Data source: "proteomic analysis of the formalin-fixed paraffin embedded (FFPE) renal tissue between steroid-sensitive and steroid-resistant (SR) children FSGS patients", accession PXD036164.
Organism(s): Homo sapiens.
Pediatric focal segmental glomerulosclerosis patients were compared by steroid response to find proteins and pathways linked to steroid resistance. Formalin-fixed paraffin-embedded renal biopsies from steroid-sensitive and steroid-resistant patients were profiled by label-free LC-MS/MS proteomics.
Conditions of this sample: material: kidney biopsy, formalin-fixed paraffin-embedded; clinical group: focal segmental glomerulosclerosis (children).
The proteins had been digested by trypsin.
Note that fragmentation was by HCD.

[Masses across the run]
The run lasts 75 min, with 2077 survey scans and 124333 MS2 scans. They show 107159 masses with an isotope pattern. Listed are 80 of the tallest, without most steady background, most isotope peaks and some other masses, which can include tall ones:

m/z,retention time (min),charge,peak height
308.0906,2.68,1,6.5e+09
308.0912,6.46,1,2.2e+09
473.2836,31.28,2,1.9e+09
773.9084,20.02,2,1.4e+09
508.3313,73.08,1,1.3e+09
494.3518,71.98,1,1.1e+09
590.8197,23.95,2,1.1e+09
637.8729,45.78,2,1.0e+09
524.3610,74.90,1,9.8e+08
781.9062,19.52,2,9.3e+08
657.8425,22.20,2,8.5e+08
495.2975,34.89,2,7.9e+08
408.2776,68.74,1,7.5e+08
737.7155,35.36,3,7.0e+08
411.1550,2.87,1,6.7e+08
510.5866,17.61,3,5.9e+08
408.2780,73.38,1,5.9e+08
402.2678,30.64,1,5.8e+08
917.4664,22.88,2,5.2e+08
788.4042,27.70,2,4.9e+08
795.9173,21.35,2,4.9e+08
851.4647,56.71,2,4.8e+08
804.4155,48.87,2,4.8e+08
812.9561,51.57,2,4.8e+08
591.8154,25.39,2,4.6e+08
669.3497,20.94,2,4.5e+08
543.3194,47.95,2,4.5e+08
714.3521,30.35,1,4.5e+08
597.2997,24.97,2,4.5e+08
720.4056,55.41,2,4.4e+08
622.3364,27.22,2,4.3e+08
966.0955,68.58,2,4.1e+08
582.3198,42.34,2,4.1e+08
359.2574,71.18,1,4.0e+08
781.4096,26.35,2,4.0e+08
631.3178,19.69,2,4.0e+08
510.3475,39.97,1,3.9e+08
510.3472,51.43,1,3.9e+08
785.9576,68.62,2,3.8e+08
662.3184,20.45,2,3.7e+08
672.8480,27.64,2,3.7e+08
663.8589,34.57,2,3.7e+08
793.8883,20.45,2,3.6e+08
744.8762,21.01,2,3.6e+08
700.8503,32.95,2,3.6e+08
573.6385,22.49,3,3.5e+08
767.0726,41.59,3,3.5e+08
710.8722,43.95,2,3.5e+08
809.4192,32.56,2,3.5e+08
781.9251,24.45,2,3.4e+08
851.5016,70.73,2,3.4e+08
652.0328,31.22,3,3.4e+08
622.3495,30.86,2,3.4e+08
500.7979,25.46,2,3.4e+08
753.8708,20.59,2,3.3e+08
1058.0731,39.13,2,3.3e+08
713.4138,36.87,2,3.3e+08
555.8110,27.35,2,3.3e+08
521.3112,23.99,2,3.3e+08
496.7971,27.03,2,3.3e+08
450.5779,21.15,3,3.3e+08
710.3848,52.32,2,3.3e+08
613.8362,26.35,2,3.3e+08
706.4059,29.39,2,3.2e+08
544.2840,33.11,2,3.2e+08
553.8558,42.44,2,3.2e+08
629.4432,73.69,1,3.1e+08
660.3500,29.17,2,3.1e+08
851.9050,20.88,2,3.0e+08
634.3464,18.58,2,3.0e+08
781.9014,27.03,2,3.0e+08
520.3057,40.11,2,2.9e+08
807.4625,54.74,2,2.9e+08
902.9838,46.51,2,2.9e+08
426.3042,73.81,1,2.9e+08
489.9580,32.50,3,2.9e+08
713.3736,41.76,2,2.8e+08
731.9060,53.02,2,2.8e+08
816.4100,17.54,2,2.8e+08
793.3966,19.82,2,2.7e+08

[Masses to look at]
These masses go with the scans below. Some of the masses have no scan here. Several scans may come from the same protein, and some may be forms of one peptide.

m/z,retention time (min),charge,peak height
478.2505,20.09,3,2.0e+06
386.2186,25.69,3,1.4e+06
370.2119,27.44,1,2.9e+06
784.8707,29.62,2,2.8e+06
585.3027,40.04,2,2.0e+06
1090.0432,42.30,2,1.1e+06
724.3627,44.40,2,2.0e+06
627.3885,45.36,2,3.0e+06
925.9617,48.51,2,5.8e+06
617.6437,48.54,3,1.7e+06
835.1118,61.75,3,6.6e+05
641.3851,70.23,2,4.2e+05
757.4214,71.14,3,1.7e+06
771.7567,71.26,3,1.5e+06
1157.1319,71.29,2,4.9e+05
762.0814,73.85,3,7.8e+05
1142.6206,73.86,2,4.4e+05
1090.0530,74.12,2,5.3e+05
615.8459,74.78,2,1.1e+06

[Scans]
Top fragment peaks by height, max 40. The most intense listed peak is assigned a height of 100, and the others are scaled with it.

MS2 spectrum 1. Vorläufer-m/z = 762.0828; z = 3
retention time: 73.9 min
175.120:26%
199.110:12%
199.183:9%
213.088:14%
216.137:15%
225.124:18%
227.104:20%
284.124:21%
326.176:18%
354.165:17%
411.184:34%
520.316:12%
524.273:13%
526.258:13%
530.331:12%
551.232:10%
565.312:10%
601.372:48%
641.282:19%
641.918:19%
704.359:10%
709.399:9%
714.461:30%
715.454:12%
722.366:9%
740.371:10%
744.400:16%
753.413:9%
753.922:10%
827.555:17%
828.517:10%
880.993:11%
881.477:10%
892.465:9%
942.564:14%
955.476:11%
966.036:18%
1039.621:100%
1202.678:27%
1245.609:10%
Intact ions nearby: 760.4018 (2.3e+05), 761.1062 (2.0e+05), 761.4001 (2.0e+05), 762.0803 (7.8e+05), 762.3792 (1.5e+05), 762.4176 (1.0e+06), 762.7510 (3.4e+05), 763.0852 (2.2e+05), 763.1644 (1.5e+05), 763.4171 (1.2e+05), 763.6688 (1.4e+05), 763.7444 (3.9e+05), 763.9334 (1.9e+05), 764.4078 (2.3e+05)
Peak labels: 175.120: y1 +R, 530.331: y4 +ELL, 601.372: y5 +A, 714.461: y6 +I, 942.564: y8 +DL, 1039.621: y9 +P, 520.316: y9 2+, 1202.678: y10 +Y, 709.399: y12 2+ +SK, 966.036: y17 2+, 225.124: b2 +[+27.9949]-VP, 354.165: b3 +E, 411.184: b4 +G, 524.273: b5 +L, 1245.609: b11, 326.176: a3, 199.110: PE-CO internal, 213.088: PD internal, 216.137: SK internal, 227.104: PE internal, 284.124: PEG internal, 641.282: PEGLED internal
Match: [+27.9949]-VPEGLEDVSKYPDLIAELLR (confidence 85%)

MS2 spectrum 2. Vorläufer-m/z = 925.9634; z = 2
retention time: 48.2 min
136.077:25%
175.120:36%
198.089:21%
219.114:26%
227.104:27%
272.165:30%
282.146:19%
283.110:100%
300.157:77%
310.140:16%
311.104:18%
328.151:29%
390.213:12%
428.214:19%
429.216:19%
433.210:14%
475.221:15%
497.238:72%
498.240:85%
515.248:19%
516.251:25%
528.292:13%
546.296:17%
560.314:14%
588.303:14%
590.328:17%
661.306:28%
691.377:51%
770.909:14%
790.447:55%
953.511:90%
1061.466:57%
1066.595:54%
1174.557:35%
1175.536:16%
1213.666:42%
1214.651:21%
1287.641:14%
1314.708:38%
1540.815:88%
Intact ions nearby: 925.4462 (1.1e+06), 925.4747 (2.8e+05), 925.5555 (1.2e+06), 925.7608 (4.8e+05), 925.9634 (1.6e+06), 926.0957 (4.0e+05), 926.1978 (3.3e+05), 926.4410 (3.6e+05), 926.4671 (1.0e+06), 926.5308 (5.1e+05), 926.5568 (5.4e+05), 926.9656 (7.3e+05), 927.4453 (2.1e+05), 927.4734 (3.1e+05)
Peak labels: 175.120: y1 +R, 590.328: y6, 691.377: y7 +T, 790.447: y8 +V, 953.511: y9 +Y, 1066.595: y10 +L, 1213.666: y11 +F, 1314.708: y12 +T, 1540.815: y14 +PE, 770.909: y14 2+, 311.104: b2 +M[+15.9949]Y, 1061.466: b8, 283.110: a2, 227.104: PE internal, 310.140: PET-H2O internal, 328.151: PET internal, 475.221: PETF internal, 588.303: PETFL internal, 136.077: Imm-Y
Match: M[+15.9949]YPETFLYVTSSAGIR (confidence 99%)

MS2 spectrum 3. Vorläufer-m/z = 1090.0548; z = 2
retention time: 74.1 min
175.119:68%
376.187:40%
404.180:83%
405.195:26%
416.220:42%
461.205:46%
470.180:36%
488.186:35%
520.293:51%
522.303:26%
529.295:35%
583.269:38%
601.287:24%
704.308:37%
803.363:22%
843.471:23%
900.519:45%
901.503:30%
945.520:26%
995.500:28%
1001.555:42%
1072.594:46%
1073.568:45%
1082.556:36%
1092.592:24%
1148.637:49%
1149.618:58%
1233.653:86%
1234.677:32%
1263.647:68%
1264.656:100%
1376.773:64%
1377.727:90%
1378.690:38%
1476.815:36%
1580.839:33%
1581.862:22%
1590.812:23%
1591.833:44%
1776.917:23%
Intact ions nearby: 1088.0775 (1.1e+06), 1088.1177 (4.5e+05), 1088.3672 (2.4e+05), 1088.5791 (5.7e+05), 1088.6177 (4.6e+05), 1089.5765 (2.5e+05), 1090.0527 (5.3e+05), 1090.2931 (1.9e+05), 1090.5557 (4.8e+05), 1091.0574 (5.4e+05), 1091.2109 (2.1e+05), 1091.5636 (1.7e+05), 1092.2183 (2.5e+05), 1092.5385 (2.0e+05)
Peak labels: 175.119: y1 +R, 522.303: y4 +ALY, 843.471: y7 +HAL, 900.519: y8 +G, 1001.555: y9 +T, 1148.637: y10 +F, 1263.647: y11 +D, 1590.812: y14 +DVI, 404.180: b3 +[+27.9949]-FDL, 461.205: b4 +G, 803.363: b7 +QDV, 376.187: a3, 1264.656: y11 13C
Match: [+27.9949]-FDLGQDVIDFTGHALALYR (confidence 85%)

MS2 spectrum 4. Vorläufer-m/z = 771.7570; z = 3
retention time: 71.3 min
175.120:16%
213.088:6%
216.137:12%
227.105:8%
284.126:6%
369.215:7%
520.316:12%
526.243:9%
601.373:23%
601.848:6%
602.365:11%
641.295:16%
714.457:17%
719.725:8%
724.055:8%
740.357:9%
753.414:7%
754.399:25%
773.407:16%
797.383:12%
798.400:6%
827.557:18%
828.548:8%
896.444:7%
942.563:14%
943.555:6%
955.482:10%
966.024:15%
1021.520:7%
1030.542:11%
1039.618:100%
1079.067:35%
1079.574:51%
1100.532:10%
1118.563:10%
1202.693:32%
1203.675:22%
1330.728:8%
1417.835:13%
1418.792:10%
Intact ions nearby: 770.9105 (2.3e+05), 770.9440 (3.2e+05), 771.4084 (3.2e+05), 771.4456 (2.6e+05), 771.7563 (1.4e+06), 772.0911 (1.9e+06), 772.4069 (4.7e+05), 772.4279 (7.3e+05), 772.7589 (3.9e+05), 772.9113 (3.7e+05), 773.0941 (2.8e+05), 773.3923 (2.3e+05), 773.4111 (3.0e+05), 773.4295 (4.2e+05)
Compared with scan 1, the neutral mass is about 29.02 Da heavier. Shared peaks include scan 1's y1, y5, y6, y8, y9, y9 2+, y10 and y17 2+.
Peak labels: 175.120: y1 +R, 601.373: y5, 714.457: y6 +I, 827.557: y7 +L, 942.563: y8 +D, 1039.618: y9 +P, 520.316: y9 2+, 1202.693: y10 +Y, 601.848: y10 2+, 1417.835: y12 +SK, 966.024: y17 2+, 1030.542: y18 2+ +E, 1079.067: y19 2+ +P, 719.725: y19 3+, 797.383: b7, 896.444: b8 +V, 213.088: PD internal, 216.137: SK internal, 227.105: PE internal, 284.126: PEG internal, 1079.574: y19 2+ 13C
Match: [+57.0215]-VPEGLEDVSKYPDLIAELLR (confidence 85%)

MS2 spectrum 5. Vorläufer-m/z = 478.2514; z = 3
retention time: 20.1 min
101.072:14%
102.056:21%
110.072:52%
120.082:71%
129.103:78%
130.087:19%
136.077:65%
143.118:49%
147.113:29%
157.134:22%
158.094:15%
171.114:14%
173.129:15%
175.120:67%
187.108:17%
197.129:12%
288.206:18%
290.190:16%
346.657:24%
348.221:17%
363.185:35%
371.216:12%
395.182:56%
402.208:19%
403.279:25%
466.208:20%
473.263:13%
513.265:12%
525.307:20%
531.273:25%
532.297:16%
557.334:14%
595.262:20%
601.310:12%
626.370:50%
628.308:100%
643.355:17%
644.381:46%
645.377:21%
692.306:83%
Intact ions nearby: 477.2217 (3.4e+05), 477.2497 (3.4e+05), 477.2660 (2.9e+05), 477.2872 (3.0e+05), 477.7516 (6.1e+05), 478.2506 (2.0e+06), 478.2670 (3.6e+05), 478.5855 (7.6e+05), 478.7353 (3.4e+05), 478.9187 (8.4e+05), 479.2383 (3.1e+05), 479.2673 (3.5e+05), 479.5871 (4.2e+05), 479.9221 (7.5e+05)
Peak labels: 175.120: y1 +R, 466.208: y4 +SM[+15.9949]G, 595.262: y5 +E, 692.306: y6 +P, 346.657: y6 2+, 395.182: y7 2+ +P, 290.190: b2 +FK[+14.0157], 557.334: b5 +IPG, 644.381: b6 +S, 371.216: b7 2+ +P, 601.310: b11 2+, 158.094: y1-NH3, 628.308: y6-CH4SO, 363.185: y7-CH4SO 2+, 626.370: b6-H2O, 102.056: Imm-E, 120.082: Imm-F
Match: FK[+14.0157]IPGSPPESM[+15.9949]GR (confidence 85%)

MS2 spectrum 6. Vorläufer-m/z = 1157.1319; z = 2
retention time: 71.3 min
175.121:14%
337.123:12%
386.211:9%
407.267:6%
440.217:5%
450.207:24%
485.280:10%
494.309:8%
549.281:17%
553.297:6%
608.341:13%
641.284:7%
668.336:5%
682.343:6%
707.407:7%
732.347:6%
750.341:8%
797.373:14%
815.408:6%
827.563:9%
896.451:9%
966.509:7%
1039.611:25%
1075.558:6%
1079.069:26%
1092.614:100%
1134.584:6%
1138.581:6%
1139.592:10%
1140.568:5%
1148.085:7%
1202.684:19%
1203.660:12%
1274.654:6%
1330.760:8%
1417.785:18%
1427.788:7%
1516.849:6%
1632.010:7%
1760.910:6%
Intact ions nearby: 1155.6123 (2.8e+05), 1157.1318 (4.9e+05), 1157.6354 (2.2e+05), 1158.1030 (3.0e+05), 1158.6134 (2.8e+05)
The same neutral mass as scan 4, at another charge and at about the same time. Recurring here: scan 4's b7, b8, y1, y9, y10 and y19 2+.
Peak labels: 175.121: y1 +R, 1039.611: y9, 1202.684: y10 +Y, 1330.760: y11 +K, 1417.785: y12 +S, 1516.849: y13 +V, 1760.910: y15 +ED, 1079.069: y19 2+, 440.217: b4, 553.297: b5 +L, 682.343: b6 +E, 797.373: b7 +D, 896.451: b8 +V
Match: [+57.0215]-VPEGLEDVSKYPDLIAELLR (confidence 90%)

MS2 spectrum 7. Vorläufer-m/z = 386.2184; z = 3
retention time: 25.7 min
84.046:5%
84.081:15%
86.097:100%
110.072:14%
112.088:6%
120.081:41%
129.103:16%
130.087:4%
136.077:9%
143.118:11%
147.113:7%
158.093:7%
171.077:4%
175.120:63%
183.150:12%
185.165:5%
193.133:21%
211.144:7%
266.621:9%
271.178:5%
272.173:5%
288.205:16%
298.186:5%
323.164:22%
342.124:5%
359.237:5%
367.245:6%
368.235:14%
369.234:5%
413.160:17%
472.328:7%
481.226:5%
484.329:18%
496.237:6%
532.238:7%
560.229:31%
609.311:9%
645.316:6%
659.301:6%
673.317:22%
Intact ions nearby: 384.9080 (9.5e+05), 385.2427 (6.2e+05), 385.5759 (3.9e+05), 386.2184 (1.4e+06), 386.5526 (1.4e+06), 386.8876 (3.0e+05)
Peak labels: 175.120: y1 +R, 288.205: y2 +I, 193.133: y3 2+ +P, 484.329: y4 +V, 342.124: b3 +GM[+15.9949]H, 413.160: b4 +A, 560.229: b5 +F, 673.317: b6 +I, 158.093: y1-NH3, 271.178: y2-NH3, 367.245: y3-H2O, 368.235: y3-NH3, 532.238: a5, 183.150: PI-CO internal, 211.144: PI internal, 86.097: Imm-L/I, 110.072: Imm-H, 112.088: Imm-R-NH3, 120.081: Imm-F
Match: GM[+15.9949]HAFIVPIR (confidence 99%)

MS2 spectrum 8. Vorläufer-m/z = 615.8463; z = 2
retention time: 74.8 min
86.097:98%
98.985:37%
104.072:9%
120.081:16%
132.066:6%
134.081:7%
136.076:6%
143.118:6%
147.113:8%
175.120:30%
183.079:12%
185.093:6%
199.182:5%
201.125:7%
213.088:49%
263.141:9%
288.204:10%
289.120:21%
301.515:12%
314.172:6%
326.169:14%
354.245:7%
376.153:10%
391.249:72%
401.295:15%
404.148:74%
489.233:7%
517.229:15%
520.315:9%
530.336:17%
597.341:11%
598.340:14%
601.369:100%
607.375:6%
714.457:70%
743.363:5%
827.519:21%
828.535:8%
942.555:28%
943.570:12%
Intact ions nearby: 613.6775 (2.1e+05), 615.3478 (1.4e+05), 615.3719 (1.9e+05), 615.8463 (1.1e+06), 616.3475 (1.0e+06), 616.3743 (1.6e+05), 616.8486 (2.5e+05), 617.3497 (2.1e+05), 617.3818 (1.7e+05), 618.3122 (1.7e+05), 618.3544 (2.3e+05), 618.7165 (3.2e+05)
Against scan 1, the neutral mass is about 1053.55 Da lighter. Shared peaks include scan 1's y1, y4, y5, y6, y8 and y9 2+.
Peak labels: 175.120: y1 +R, 288.204: y2 +L, 401.295: y3 +L, 530.336: y4 +E, 601.369: y5 +A, 714.457: y6 +I, 942.555: y8 +DL, 520.315: y9 2+ +P, 289.120: b2 +[+27.9949]-YP, 404.148: b3 +D, 517.229: b4 +L, 376.153: a3, 185.093: PD-CO internal, 213.088: PD internal, 314.172: IAE internal, 86.097: Imm-L/I, 136.076: Imm-Y
Match: [+27.9949]-YPDLIAELLR (confidence 90%)

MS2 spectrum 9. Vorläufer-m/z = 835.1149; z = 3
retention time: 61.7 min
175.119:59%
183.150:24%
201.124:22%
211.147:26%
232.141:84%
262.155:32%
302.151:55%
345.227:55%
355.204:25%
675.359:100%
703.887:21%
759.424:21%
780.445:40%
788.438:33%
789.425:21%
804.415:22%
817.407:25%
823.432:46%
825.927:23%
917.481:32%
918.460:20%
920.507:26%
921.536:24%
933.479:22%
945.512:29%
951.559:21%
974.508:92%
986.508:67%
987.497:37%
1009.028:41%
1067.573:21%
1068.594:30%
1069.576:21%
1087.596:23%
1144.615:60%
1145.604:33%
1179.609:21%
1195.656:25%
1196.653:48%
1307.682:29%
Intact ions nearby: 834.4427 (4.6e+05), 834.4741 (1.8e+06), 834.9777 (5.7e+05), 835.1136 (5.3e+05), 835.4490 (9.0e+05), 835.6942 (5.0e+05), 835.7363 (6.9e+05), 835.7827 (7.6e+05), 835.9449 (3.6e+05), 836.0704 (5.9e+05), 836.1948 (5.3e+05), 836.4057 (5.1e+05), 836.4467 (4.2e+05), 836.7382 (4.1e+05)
Peak labels: 175.119: y1 +R, 675.359: y6, 788.438: y7 +L, 917.481: y8 +E, 974.508: y9 +G, 1087.596: y10 +L, 1144.615: y11 +G, 1307.682: y12 +Y, 759.424: y14 2+ +PL, 823.432: b7, 986.508: b8 +Y, 1196.653: b10 +PL, 1069.576: y10-H2O, 1179.609: b10-NH3
Match: YGK[+14.0157]SPYLYPLYGLGELPQGFAR (confidence 35%)

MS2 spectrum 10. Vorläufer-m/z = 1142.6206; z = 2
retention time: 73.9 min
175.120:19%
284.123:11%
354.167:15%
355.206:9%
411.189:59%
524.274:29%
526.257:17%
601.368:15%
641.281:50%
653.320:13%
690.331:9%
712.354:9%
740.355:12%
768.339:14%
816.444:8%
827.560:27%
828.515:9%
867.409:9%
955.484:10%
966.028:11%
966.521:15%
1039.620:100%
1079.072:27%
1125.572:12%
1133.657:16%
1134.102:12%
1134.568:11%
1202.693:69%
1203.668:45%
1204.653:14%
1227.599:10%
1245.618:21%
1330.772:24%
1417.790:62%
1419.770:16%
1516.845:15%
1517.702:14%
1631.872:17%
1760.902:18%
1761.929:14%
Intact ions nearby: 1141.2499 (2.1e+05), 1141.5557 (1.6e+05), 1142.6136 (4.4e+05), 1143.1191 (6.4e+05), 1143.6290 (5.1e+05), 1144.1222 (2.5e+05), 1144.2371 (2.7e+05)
Same neutral mass as scan 1, at another charge and at about the same time. The peaks in common include scan 1's b4, b5, b11, y1, y5, y9, y10 and y17 2+.
Peak labels: 175.120: y1 +R, 601.368: y5, 1039.620: y9, 1202.693: y10 +Y, 1330.772: y11 +K, 1417.790: y12 +S, 1516.845: y13 +V, 1631.872: y14 +D, 816.444: y14 2+, 966.028: y17 2+ +GLE, 1079.072: y19 2+ +PE, 354.167: b3 +[+27.9949]-VPE, 411.189: b4 +G, 524.274: b5 +L, 653.320: b6 +E, 768.339: b7 +D, 867.409: b8 +V, 1245.618: b11 +SKY, 1227.599: b11-H2O, 1134.102: precursor-NH3 2+, 284.123: PEG internal, 641.281: PEGLED internal, 966.521: y17 2+ 13C
Match: [+27.9949]-VPEGLEDVSKYPDLIAELLR (confidence 90%)

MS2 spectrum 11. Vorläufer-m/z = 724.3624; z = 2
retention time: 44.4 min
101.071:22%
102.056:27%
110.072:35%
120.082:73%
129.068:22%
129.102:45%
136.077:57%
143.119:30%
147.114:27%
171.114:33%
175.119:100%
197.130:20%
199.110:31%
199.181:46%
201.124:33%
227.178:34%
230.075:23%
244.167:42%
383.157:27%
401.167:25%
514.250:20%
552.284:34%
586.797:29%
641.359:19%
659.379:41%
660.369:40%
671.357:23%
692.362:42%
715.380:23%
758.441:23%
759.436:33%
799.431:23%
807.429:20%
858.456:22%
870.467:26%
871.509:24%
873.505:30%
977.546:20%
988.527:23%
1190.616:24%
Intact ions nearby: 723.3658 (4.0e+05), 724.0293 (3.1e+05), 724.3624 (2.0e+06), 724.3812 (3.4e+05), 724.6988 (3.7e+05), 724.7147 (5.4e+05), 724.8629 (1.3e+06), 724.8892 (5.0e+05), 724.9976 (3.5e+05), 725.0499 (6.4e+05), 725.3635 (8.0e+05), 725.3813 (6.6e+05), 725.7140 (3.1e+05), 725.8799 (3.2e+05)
Peak labels: -
Match: none found

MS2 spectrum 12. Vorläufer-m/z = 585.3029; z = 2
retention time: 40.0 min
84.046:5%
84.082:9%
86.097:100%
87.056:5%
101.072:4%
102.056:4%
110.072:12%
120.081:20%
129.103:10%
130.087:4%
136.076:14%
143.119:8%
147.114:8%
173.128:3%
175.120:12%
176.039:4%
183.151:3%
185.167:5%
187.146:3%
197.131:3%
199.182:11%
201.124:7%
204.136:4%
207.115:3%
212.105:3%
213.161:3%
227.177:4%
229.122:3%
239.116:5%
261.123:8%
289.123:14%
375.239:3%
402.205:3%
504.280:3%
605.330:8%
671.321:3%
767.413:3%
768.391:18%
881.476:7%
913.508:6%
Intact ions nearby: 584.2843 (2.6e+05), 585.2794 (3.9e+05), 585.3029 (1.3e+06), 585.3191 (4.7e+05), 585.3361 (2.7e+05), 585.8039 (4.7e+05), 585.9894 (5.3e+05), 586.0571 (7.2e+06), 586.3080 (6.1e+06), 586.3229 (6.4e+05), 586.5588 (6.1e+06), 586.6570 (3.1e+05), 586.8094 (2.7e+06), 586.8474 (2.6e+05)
Peak labels: 175.120: y1 +R, 375.239: y3 +VT, 504.280: y4 +E, 605.330: y5 +T, 768.391: y6 +Y, 881.476: y7 +L, 176.039: b1 +[+27.9949]-M[+15.9949], 289.123: b2 +L, 402.205: b3 +L, 261.123: a2, 173.128: VT-CO internal, 199.182: LL-CO internal, 201.124: VT internal, 227.177: LL internal, 229.122: EV internal, 84.046: Imm-E-H2O, 86.097: Imm-L/I, 102.056: Imm-E, 136.076: Imm-Y
Match: [+27.9949]-M[+15.9949]LLYTEVTR (confidence 90%)

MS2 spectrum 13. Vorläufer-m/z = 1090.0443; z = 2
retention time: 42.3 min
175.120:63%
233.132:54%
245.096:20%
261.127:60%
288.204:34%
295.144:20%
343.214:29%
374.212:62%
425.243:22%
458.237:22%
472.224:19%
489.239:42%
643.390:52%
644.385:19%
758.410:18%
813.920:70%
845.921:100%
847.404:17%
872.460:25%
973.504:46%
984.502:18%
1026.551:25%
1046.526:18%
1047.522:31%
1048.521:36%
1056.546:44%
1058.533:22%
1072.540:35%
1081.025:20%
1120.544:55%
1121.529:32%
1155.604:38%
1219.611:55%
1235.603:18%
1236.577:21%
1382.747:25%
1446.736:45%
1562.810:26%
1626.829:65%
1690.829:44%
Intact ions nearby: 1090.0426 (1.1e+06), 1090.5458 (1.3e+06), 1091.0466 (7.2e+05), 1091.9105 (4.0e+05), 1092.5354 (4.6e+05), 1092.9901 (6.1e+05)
Peak labels: 175.120: y1 +R, 288.204: y2 +L, 643.390: y6, 758.410: y7 +D, 872.460: y8 +N, 973.504: y9 +T, 1235.603: y11 +VM[+31.9898], 1690.829: y16, 845.921: y16 2+, 261.127: b2 +M[+15.9949]L, 374.212: b3 +L, 489.239: b4 +D, 425.243: b4-CH4SO, 233.132: a2, 1081.025: precursor-H2O 2+
Match: M[+15.9949]LLDPMGGIVM[+31.9898]TNDGNAILR (confidence 85%)

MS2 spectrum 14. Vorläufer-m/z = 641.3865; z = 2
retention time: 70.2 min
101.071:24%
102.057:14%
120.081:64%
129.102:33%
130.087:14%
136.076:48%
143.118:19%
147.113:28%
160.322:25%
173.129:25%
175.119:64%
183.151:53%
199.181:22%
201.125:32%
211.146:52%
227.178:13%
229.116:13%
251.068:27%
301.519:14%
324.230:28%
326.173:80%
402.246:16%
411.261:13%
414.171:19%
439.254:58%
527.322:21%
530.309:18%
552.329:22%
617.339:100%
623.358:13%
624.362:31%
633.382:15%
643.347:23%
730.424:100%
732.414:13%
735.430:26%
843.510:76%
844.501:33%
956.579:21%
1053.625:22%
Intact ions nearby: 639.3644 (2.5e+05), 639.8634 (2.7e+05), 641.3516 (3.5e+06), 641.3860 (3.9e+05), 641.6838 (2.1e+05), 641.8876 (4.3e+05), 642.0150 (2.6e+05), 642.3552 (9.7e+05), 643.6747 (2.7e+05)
Peak labels: 175.119: y1 +R, 402.246: y4 +AGV, 530.309: y5 +Q, 617.339: y6 +S, 730.424: y7 +L, 843.510: y8 +L, 956.579: y9 +L, 1053.625: y10 +P, 527.322: y10 2+, 229.116: b2 +[+27.9949]-SL, 326.173: b3 +P, 439.254: b4 +L, 552.329: b5 +L, 201.125: a2, 411.261: a4, 183.151: LP-CO internal, 211.146: LP internal, 324.230: LPL internal, 101.071: Imm-Q
Match: [+27.9949]-SLPLLLSQAGVR (confidence 90%)

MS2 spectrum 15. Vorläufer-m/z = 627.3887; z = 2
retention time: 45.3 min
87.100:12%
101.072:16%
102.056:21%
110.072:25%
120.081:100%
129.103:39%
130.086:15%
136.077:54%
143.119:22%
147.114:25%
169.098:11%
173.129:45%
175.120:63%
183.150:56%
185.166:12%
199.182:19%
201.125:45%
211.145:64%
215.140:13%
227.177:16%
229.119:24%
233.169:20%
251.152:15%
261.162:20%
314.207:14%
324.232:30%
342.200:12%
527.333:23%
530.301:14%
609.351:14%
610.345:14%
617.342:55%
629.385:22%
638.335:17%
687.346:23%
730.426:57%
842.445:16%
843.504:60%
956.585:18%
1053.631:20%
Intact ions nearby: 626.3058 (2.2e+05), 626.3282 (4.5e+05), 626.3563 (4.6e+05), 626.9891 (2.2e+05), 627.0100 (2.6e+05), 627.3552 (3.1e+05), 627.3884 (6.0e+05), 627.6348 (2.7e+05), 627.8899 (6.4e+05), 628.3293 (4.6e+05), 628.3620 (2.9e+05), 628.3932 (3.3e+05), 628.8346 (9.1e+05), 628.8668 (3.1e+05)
Compared with scan 14, the neutral mass is about 28.00 Da lighter. The peaks in common include that scan's y1, y5, y6, y7, y8, y9, y10 and y10 2+. Moved by the same mass: that scan's b2 to 201.125.
Peak labels: 175.120: y1 +R, 530.301: y5, 617.342: y6 +S, 730.426: y7 +L, 843.504: y8 +L, 956.585: y9 +L, 1053.631: y10 +P, 527.333: y10 2+, 201.125: b2 +SL, 173.129: a2, 314.207: LLS internal, 324.232: LPL internal, 101.072: Imm-Q
Match: SLPLLLSQAGVR (confidence 99%)

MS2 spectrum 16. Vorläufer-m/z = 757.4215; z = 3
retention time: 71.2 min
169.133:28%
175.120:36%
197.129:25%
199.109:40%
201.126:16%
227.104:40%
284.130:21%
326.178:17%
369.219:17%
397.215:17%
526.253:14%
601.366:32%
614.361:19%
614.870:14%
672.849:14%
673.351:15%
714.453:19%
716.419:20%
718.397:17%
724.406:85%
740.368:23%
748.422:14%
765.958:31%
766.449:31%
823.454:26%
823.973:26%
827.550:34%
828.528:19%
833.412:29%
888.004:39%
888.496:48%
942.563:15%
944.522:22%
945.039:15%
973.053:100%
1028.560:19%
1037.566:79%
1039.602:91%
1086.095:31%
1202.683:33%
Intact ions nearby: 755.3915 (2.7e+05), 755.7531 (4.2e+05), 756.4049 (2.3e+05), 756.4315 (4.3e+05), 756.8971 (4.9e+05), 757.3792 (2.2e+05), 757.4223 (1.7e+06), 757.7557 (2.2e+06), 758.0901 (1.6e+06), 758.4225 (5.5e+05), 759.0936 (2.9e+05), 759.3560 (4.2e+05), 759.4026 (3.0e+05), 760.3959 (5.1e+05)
Against scan 4, this peptide measures about 43.01 Da lighter. The peaks in common include scan 4's y1, y5, y6, y7, y8, y9 and y10. Shifted by that mass, divided by the ion's charge: scan 4's y17 2+ to 944.522 (y16 2+ here).
Peak labels: 175.120: y1 +R, 601.366: y5, 714.453: y6 +I, 827.550: y7 +L, 942.563: y8 +D, 1039.602: y9 +P, 1202.683: y10 +Y, 716.419: y12 2+ +SK[+14.0157], 765.958: y13 2+ +V, 823.454: y14 2+ +D, 944.522: y16 2+ +LE, 973.053: y17 2+ +G, 1037.566: y18 2+ +E, 1086.095: y19 2+ +P, 197.129: b2 +VP, 1028.560: y18-H2O 2+, 169.133: a2, 199.109: PE-CO internal, 227.104: PE internal, 526.253: PEGLE internal
Match: VPEGLEDVSK[+14.0157]YPDLIAELLR (confidence 85%)

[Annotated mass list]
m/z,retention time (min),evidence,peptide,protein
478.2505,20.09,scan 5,FK[+14.0157]IPGSPPESM[+15.9949]GR,GDI2
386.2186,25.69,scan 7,GM[+15.9949]HAFIVPIR,ACOX2
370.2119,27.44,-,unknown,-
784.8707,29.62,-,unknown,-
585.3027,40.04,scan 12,[+27.9949]-M[+15.9949]LLYTEVTR,GDI2 (or a close relative)
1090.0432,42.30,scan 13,M[+15.9949]LLDPMGGIVM[+31.9898]TNDGNAILR,CCT3
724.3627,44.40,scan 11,unknown,-
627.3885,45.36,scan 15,SLPLLLSQAGVR,SGSH
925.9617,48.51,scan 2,M[+15.9949]YPETFLYVTSSAGIR,DPEP1
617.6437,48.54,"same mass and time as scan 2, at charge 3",M[+15.9949]YPETFLYVTSSAGIR,DPEP1
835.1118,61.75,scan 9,YGK[+14.0157]SPYLYPLYGLGELPQGFAR (only a guess),"GDI2 (or a close relative), if the peptide is right"
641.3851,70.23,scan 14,[+27.9949]-SLPLLLSQAGVR,SGSH
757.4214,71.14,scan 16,VPEGLEDVSK[+14.0157]YPDLIAELLR,DPEP1
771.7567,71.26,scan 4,[+57.0215]-VPEGLEDVSKYPDLIAELLR,DPEP1
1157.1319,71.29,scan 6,[+57.0215]-VPEGLEDVSKYPDLIAELLR,DPEP1
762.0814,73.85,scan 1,[+27.9949]-VPEGLEDVSKYPDLIAELLR,DPEP1
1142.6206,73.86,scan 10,[+27.9949]-VPEGLEDVSKYPDLIAELLR,DPEP1
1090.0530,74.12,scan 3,[+27.9949]-FDLGQDVIDFTGHALALYR,GDI2 (or a close relative)
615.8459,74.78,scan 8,[+27.9949]-YPDLIAELLR,DPEP1

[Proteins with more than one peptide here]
- Scans 1, 2, 4, 6, 8, 10 and 16: 3 peptides of Dipeptidase 1 (DPEP1, P16444). These scans cover residues 111-126 and 311-330 of its 411 residues.
- Scans 3, 5 and 12: 3 peptides of Rab GDP dissociation inhibitor beta (GDI2, P50395). These scans cover residues 56-68, 90-98 and 175-193 of its 445 residues. 2 of the peptides could also come from a close relative. Scan 9 may belong here too.